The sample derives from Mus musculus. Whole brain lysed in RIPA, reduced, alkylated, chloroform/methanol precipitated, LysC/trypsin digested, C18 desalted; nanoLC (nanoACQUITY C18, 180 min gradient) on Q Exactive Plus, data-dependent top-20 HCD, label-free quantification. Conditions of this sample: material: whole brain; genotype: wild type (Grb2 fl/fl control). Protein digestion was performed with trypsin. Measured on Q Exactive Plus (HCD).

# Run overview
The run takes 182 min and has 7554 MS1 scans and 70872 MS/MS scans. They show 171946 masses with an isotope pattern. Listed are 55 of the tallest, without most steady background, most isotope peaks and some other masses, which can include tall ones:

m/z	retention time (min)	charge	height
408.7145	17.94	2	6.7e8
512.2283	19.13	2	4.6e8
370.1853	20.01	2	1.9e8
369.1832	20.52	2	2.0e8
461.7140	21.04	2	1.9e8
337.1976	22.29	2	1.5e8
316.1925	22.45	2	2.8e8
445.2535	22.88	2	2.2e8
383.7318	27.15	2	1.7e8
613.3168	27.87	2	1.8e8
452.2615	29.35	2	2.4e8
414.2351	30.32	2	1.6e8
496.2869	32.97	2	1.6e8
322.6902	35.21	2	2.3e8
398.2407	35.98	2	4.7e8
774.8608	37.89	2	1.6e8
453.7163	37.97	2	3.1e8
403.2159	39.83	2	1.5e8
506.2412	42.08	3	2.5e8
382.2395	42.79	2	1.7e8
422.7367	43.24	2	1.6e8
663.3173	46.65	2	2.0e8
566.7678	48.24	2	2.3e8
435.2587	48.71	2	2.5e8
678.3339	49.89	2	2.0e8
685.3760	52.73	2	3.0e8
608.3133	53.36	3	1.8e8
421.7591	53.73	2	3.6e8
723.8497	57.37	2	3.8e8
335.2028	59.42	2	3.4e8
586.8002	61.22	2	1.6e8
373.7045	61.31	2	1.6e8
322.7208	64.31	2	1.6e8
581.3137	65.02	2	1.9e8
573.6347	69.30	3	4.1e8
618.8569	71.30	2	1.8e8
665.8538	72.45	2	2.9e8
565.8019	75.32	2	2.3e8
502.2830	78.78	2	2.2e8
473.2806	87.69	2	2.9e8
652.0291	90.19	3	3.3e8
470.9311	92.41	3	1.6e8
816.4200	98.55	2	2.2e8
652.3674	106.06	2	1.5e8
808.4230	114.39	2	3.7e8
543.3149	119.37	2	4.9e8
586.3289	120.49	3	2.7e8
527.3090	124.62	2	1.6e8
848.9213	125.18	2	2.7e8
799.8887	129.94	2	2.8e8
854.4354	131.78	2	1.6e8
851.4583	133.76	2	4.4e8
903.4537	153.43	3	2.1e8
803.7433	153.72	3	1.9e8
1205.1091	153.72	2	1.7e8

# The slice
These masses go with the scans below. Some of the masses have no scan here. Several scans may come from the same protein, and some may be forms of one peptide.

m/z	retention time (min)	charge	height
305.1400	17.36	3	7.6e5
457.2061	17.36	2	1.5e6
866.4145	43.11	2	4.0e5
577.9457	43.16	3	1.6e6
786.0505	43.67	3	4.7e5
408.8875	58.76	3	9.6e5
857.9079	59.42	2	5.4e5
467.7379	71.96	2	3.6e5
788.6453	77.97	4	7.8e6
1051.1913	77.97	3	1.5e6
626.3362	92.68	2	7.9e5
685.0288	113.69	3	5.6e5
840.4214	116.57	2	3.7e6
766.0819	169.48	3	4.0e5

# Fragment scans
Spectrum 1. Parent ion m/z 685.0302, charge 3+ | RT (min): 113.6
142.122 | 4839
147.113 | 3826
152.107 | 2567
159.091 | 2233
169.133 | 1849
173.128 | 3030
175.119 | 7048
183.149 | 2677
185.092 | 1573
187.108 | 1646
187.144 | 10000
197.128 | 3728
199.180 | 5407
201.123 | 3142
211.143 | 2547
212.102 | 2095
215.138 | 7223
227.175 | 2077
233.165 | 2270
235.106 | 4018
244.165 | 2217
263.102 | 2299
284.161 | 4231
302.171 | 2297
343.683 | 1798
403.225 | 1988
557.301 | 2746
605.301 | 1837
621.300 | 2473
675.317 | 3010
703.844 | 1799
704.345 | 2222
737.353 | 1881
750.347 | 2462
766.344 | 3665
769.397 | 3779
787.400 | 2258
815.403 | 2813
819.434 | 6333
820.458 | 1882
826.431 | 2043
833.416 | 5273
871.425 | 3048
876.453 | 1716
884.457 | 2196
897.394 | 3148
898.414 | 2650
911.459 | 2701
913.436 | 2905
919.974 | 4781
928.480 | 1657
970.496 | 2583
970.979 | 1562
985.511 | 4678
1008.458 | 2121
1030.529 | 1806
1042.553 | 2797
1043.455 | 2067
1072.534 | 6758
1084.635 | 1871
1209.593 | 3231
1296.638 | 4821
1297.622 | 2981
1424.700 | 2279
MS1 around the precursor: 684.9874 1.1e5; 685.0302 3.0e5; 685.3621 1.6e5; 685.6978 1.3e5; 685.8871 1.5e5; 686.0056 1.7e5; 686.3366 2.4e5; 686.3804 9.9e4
What it could be:
* LTSTLLQSHSGIEPWLDR | 99%
Fragment matches: 175.12 y1, 343.68 y5 2+, 815.40 y6, 928.48 y7, 985.51 y8, 1072.53 y9, 1209.59 y10, 605.30 y10 2+, 1296.64 y11, 1424.70 y12, 769.40 y13 2+, 876.45 y15 2+, 919.97 y16 2+, 970.50 y17 2+, 215.14 b2, 302.17 b3, 403.23 b4, 911.46 y7-NH3, 703.84 y12-H2O 2+, 704.35 y12-NH3 2+, 197.13 b2-H2O, 284.16 b3-H2O, 187.14 a2, 199.18 internal LL-CO, 227.18 internal LL, 159.09 imm. W

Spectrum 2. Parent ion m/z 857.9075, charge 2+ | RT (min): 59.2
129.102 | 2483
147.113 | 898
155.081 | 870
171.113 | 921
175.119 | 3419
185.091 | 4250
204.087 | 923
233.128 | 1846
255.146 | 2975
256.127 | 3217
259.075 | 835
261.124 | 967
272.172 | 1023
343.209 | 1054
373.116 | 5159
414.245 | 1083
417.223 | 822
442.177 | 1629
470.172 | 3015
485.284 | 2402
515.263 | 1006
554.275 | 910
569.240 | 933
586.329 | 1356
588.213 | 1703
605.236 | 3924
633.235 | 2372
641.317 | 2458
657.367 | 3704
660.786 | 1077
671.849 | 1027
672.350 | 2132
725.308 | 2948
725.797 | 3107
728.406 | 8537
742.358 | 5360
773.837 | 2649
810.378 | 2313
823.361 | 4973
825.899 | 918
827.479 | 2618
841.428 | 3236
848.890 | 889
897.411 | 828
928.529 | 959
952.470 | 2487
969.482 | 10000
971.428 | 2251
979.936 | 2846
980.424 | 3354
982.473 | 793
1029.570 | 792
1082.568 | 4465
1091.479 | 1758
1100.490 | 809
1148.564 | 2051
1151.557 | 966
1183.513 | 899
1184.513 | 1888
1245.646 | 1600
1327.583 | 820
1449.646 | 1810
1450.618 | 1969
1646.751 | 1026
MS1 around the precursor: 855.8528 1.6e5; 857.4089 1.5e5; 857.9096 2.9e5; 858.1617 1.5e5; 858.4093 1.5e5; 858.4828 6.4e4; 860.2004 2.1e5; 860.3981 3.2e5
What it could be:
* [Gln->pyro-Glu]-QM[Oxidation]NPYIQVTSHQNR | 90%
Fragment matches: 175.12 y1, 417.22 y3, 554.28 y4, 641.32 y5, 742.36 y6, 841.43 y7, 969.48 y8, 1082.57 y9, 1245.65 y10, 671.85 y11 2+, 259.08 b2, 373.12 b3, 470.17 b4, 633.24 b5, 952.47 y8-NH3, 569.24 b5-CH4SO, 810.38 b7-CH4SO, 442.18 a4, 605.24 a5, 825.90 p-CH4SO 2+, 848.89 p-H2O 2+

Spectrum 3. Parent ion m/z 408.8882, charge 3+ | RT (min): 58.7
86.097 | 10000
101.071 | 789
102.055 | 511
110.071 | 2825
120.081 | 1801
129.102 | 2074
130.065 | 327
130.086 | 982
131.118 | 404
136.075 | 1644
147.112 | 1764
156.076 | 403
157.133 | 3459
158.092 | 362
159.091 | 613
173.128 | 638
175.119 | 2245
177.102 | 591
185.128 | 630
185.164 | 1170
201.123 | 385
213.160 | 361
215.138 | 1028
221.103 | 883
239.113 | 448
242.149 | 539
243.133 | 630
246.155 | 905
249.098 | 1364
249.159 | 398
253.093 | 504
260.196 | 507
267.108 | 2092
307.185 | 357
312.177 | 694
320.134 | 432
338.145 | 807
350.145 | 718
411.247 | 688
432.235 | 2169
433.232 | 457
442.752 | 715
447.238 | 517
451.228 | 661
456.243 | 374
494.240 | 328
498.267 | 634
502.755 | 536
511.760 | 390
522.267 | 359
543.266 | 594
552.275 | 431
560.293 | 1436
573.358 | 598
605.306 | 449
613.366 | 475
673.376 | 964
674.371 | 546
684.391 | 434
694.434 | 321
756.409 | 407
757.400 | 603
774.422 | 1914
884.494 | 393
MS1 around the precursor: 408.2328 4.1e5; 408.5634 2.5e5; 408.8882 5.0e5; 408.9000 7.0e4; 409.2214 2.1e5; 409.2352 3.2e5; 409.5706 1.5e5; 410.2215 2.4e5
What it could be:
* AIEHTLQWAR | 85%
* AIEHTIQWAR | 10%
Mass alone cannot separate the I and L versions.
Fragment matches, assuming the first: 175.12 y1, 246.16 y2, 432.24 y3, 560.29 y4, 673.38 y5, 774.42 y6, 456.24 y7 2+, 185.13 b2, 451.23 b4, 552.28 b5, 158.09 y1-NH3, 543.27 y4-NH3, 756.41 y6-H2O, 757.40 y6-NH3, 447.24 y7-H2O 2+, 511.76 y8-H2O 2+, 157.13 a2, 215.14 internal TL, 221.10 internal HT-H2O, 239.11 internal HT, 242.15 internal LQ, 243.13 internal IE, 249.10 internal EH-H2O, 267.11 internal EH, 86.10 imm. L/I, 101.07 imm. Q, 102.06 imm. E, 110.07 imm. H, 159.09 imm. W

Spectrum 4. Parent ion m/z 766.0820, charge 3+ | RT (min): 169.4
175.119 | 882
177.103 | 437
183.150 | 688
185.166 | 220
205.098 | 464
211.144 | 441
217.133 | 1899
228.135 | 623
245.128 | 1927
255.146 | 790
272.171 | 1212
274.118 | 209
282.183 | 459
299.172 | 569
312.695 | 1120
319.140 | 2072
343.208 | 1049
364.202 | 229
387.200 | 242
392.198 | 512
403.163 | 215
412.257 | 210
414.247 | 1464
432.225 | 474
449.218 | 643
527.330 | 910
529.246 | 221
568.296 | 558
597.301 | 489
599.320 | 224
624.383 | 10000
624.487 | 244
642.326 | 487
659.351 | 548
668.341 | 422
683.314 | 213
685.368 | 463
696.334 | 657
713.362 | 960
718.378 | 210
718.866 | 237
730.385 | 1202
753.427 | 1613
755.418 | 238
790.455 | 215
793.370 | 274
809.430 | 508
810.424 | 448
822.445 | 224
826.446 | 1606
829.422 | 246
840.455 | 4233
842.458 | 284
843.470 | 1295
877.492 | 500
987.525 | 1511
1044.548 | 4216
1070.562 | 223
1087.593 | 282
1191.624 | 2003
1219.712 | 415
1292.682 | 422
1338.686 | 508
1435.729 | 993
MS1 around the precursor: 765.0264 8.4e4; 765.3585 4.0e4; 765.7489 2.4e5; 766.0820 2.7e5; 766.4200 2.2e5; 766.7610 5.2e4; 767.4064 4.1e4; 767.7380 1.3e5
What it could be:
* GFFPPPFPPVRDPLFPVDPR with an M+2 precursor | 90%
Fragment matches: 175.12 y1, 272.17 y2, 387.20 y3, 730.39 y6, 843.47 y7, 826.45 y14 2+, 205.10 b2, 449.22 b4, 255.15 y2-NH3, 713.36 y6-NH3, 177.10 a2

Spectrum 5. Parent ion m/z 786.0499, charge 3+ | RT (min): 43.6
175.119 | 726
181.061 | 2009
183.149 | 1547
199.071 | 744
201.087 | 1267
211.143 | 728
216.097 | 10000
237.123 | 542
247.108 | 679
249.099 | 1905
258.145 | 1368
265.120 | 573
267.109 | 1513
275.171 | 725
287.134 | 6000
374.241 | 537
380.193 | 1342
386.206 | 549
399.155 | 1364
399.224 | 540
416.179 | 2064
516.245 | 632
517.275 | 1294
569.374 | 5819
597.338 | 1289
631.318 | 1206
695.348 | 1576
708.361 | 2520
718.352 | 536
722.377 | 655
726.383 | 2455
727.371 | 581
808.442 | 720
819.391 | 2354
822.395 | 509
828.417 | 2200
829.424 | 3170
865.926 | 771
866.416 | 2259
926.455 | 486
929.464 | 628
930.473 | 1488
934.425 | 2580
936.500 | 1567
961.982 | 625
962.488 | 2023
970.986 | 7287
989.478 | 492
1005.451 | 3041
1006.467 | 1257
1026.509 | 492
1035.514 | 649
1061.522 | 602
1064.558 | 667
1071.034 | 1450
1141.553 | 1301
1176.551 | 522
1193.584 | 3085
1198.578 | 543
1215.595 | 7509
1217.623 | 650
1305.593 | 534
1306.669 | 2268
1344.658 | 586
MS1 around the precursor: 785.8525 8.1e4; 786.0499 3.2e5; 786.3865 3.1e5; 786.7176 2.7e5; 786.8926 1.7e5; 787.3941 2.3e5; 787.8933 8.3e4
What it could be:
* SQAEPLSGNKEPLADTSNNQQK | 99%
Fragment matches: 275.17 y2, 517.28 y4, 631.32 y5, 718.35 y6, 819.39 y7, 934.43 y8, 1005.45 y9, 1215.60 y11, 1344.66 y12, 822.40 y15 2+, 865.93 y16 2+, 970.99 y18 2+, 1035.51 y19 2+, 1071.03 y20 2+, 216.10 b2, 287.13 b3, 416.18 b4, 1141.55 b11, 258.15 y2-NH3, 386.21 y3-NH3, 1198.58 y11-NH3, 961.98 y18-H2O 2+, 962.49 y18-NH3 2+, 1026.51 y19-H2O 2+, 199.07 b2-NH3, 399.16 b4-NH3, 695.35 b7-H2O, 866.42 b9-H2O, 183.15 internal PL-CO, 201.09 internal AE, 211.14 internal PL, 597.34 internal PLSGNK

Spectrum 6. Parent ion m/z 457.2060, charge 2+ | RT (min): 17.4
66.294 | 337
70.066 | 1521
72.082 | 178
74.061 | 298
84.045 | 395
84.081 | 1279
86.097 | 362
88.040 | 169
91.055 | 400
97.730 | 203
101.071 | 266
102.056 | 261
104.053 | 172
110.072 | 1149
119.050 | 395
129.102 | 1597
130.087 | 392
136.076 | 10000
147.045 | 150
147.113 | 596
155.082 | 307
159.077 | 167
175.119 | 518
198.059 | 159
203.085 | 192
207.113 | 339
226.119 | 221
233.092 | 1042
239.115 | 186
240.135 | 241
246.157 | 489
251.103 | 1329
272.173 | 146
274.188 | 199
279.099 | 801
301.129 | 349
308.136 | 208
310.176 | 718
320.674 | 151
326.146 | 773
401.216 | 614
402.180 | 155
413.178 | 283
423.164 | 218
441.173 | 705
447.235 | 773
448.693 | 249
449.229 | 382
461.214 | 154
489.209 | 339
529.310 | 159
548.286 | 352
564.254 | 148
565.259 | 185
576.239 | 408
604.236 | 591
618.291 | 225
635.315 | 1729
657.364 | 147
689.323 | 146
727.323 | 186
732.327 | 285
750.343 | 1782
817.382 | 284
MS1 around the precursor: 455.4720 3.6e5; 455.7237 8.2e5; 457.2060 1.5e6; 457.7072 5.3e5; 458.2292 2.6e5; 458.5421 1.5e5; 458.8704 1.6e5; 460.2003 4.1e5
What it could be:
* YDSTHYK | 99%
Fragment matches: 147.11 y1, 310.18 y2, 447.24 y3, 548.29 y4, 635.32 y5, 750.34 y6, 279.10 b2, 604.24 b5, 129.10 y1-H2O, 130.09 y1-NH3, 618.29 y5-NH3, 732.33 y6-H2O, 251.10 a2, 576.24 a5, 448.69 p-NH3 2+, 239.12 internal TH, 301.13 internal HY, 308.14 internal STH-H2O, 326.15 internal STH, 402.18 internal THY, 441.17 internal DSTH, 489.21 internal STHY, 74.06 imm. T, 84.08 imm. K-NH3, 88.04 imm. D, 110.07 imm. H, 136.08 imm. Y

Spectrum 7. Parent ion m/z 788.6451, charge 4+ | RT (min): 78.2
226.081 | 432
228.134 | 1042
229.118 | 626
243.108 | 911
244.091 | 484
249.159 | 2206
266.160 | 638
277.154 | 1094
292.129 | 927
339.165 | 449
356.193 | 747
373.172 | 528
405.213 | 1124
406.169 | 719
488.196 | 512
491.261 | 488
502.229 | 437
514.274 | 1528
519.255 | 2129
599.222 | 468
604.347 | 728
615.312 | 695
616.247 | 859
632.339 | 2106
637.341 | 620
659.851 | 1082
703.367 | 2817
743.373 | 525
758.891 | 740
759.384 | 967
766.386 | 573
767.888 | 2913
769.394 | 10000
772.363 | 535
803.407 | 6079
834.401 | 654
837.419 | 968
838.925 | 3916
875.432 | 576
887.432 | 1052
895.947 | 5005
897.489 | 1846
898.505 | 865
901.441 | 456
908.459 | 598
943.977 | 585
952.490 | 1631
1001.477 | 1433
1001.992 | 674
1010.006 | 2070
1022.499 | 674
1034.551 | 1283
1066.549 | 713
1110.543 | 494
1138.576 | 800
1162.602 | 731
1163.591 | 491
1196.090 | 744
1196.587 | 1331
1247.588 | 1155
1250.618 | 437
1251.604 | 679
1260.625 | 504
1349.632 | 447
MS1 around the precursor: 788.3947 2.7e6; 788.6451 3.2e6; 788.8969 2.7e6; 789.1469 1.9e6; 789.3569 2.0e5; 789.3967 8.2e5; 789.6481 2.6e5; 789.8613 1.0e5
What it could be:
* IYQNIQDGSLDLNAAESGVQHKPSAPQGGR with an M+1 precursor | 90%
Fragment matches: 514.27 y5, 769.39 y8, 897.49 y9, 1034.55 y10, 1162.60 y11, 659.85 y13 2+, 703.37 y14 2+, 767.89 y15 2+, 803.41 y16 2+, 838.93 y17 2+, 895.95 y18 2+, 952.49 y19 2+, 1010.01 y20 2+, 1066.55 y21 2+, 1138.58 y23 2+, 759.38 y23 3+, 1196.09 y24 2+, 277.15 b2, 405.21 b3, 519.26 b4, 632.34 b5, 875.43 b7, 1247.59 b11, 887.43 y18-NH3 2+, 943.98 y19-NH3 2+, 1251.60 y25-NH3 2+, 502.23 b4-NH3, 615.31 b5-NH3, 743.37 b6-NH3, 249.16 a2, 491.26 a4, 604.35 a5, 228.13 internal NI, 229.12 internal LD, 243.11 internal QN, 244.09 internal QD, 266.16 internal HK, 292.13 internal YQ, 356.19 internal QNI, 373.17 internal DGSL, 406.17 internal YQN, 1196.59 y24 2+ 13C

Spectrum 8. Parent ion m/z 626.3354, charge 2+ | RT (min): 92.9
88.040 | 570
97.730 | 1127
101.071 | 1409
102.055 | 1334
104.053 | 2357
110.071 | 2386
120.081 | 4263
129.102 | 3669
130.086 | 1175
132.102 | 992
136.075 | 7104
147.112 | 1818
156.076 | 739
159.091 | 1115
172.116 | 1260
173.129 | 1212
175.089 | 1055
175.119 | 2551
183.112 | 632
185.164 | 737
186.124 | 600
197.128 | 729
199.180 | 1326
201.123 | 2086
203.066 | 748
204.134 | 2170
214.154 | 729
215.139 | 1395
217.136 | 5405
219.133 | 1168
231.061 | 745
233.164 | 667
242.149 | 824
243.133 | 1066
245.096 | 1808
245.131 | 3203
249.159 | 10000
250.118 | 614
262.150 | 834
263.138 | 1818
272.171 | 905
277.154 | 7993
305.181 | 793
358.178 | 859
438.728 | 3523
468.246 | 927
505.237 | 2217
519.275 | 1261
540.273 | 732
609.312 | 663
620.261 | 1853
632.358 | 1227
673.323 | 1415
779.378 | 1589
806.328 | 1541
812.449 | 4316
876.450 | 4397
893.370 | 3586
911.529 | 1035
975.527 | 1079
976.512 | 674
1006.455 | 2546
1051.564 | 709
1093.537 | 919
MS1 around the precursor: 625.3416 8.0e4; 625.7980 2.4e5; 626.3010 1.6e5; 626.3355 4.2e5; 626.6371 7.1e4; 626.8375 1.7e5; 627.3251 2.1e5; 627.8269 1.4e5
What it could be:
* YIVPM[Oxidation]ITVDGK | 99%
Fragment matches: 147.11 y1, 204.13 y2, 519.28 y5, 632.36 y6, 876.45 y8, 438.73 y8 2+, 277.15 b2, 129.10 y1-H2O, 130.09 y1-NH3, 186.12 y2-H2O, 812.45 y8-CH4SO, 249.16 a2, 358.18 internal PM[Oxidation]I, 673.32 internal PM[Oxidation]ITVD, 88.04 imm. D, 104.05 imm. M, 136.08 imm. Y
Likely also present: MLLSWDGGESR [z=2] - 175.12 y1, 245.13 b2, 262.15 y2, 505.24 y5, 620.26 y6, 893.37 y8, 1006.46 y9

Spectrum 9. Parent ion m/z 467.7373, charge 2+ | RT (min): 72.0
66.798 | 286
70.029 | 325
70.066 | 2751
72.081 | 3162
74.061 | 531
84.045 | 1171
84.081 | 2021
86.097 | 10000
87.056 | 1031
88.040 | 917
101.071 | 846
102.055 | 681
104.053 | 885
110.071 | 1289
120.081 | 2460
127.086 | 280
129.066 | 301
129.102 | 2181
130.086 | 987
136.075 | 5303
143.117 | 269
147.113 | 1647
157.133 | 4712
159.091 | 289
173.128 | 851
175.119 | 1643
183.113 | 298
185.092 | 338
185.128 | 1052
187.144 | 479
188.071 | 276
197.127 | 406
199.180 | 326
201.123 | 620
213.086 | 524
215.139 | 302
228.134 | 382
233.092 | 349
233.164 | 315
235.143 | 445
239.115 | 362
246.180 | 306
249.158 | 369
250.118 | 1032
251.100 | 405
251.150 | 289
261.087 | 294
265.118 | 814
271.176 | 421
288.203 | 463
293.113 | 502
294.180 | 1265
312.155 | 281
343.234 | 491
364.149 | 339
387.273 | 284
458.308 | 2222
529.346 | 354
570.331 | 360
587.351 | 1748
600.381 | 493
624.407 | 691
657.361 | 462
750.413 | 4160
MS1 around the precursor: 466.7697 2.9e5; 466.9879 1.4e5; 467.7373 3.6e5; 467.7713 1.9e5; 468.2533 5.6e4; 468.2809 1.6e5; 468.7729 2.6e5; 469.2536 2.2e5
What it could be:
* NYSYIFK | 60%
* something unlisted | 40%
Fragment matches: 147.11 y1, 294.18 y2, 570.33 y4, 657.36 y5, 129.10 y1-H2O, 130.09 y1-NH3, 261.09 b2-NH3, 87.06 a1, 250.12 a2, 84.08 imm. K-NH3, 86.10 imm. L/I, 120.08 imm. F, 136.08 imm. Y

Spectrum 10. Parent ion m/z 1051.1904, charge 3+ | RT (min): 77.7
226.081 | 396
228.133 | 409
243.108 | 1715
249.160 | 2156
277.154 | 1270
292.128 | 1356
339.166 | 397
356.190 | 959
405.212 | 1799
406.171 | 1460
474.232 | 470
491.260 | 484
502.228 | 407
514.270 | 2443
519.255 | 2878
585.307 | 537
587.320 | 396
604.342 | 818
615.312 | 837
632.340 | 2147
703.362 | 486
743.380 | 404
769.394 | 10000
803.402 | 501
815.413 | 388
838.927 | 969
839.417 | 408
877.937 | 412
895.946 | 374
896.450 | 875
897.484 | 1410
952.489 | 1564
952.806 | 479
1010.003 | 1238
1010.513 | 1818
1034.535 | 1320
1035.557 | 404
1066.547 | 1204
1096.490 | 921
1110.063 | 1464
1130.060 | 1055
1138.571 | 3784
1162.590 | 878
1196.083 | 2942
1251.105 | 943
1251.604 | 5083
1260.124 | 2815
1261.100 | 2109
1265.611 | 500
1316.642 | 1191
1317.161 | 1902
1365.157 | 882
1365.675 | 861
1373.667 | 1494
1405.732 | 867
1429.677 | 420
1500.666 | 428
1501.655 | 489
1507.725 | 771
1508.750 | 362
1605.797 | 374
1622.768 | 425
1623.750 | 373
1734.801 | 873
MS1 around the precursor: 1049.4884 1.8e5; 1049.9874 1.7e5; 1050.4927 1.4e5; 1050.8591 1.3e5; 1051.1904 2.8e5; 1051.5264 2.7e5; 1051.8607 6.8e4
What it could be:
* IYQNIQDGSLDLNAAESGVQHKPSAPQGGR with an M+1 precursor | 90%
Fragment matches: 514.27 y5, 585.31 y6, 769.39 y8, 897.48 y9, 1034.54 y10, 1162.59 y11, 1405.73 y14, 703.36 y14 2+, 1605.80 y16, 803.40 y16 2+, 838.93 y17 2+, 895.95 y18 2+, 952.49 y19 2+, 1010.00 y20 2+, 1066.55 y21 2+, 1110.06 y22 2+, 1138.57 y23 2+, 1196.08 y24 2+, 1260.12 y25 2+, 1316.64 y26 2+, 1373.67 y27 2+, 277.15 b2, 405.21 b3, 519.26 b4, 632.34 b5, 1130.06 y23-NH3 2+, 1251.11 y25-H2O 2+, 1251.60 y25-NH3 2+, 1365.16 y27-NH3 2+, 502.23 b4-NH3, 615.31 b5-NH3, 743.38 b6-NH3, 249.16 a2, 491.26 a4, 604.34 a5, 228.13 internal NI, 243.11 internal QN, 292.13 internal YQ, 356.19 internal QNI, 406.17 internal YQN, 896.45 y18 2+ 13C, 1010.51 y20 2+ 13C

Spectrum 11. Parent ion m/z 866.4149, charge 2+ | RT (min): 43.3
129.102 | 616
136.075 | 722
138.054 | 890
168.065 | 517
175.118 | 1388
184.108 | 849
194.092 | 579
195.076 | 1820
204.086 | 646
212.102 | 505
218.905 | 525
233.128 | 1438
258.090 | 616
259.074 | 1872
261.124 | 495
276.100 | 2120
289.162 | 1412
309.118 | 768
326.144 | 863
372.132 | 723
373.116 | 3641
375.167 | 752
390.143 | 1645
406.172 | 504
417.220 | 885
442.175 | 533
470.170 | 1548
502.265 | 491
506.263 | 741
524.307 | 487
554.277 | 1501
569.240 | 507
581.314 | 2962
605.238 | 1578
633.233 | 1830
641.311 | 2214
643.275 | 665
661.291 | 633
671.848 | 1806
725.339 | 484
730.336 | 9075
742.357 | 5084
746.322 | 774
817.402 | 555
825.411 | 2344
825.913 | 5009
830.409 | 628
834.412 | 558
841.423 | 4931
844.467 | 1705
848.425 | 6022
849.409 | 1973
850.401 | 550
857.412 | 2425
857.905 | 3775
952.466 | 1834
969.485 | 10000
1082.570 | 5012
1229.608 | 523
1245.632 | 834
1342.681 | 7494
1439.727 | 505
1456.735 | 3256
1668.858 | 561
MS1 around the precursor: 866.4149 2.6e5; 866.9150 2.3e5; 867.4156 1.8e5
Against scan 2, the neutral mass is about 17.01 Da heavier. Shared peaks include scan 2's y4, y5, y6, y7, y8, y9, y10 and y11 2+.
What it could be:
* QM[Oxidation]NPYIQVTSHQNR | 99%
Fragment matches: 175.12 y1, 289.16 y2, 417.22 y3, 554.28 y4, 641.31 y5, 742.36 y6, 841.42 y7, 969.49 y8, 1082.57 y9, 1245.63 y10, 1342.68 y11, 671.85 y11 2+, 1456.74 y12, 276.10 b2, 390.14 b3, 725.34 y6-NH3, 952.47 y8-NH3, 212.10 b2-CH4SO, 258.09 b2-H2O, 259.07 b2-NH3, 326.14 b3-CH4SO, 372.13 b3-H2O, 373.12 b3-NH3, 470.17 b4-NH3, 633.23 b5-NH3, 746.32 b6-NH3, 834.41 p-CH4SO 2+, 857.41 p-H2O 2+, 857.91 p-NH3 2+, 233.13 internal PY-CO, 261.12 internal PY, 375.17 internal NPY, 502.27 internal PYIQ, 136.08 imm. Y

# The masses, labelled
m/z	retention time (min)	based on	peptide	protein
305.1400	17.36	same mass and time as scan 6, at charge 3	YDSTHYK	Akr1a1
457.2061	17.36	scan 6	YDSTHYK	Akr1a1
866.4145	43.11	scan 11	QM[Oxidation]NPYIQVTSHQNR	Uba1
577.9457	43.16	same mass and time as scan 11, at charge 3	QM[Oxidation]NPYIQVTSHQNR	Uba1
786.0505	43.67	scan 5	SQAEPLSGNKEPLADTSNNQQK	Ylpm1
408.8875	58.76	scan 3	AIEHTLQWAR	Uba1 (or a close relative)
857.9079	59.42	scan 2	[Gln->pyro-Glu]-QM[Oxidation]NPYIQVTSHQNR	Uba1
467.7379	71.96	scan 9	NYSYIFK (uncertain)	Rab14, if the peptide is right
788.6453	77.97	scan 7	IYQNIQDGSLDLNAAESGVQHKPSAPQGGR with an M+1 precursor	Rab14
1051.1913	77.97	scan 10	IYQNIQDGSLDLNAAESGVQHKPSAPQGGR with an M+1 precursor	Rab14
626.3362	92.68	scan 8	YIVPM[Oxidation]ITVDGK	Akr1a1
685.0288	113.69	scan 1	LTSTLLQSHSGIEPWLDR	Dip2a
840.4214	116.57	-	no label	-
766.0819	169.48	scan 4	GFFPPPFPPVRDPLFPVDPR with an M+2 precursor	Mia2

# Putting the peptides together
- Scans 2, 3 and 11: 2 peptides of Ubiquitin-like modifier-activating enzyme 1 (Uba1, Q02053). These scans cover residues 538-551 and 640-649 of its 1058 residues. 1 of the peptides could also come from a close relative.
- Scans 6 and 8: 2 peptides of Aldo-keto reductase family 1 member A1 (Akr1a1, Q9JII6). These scans cover residues 135-141 and 298-308 of its 325 residues.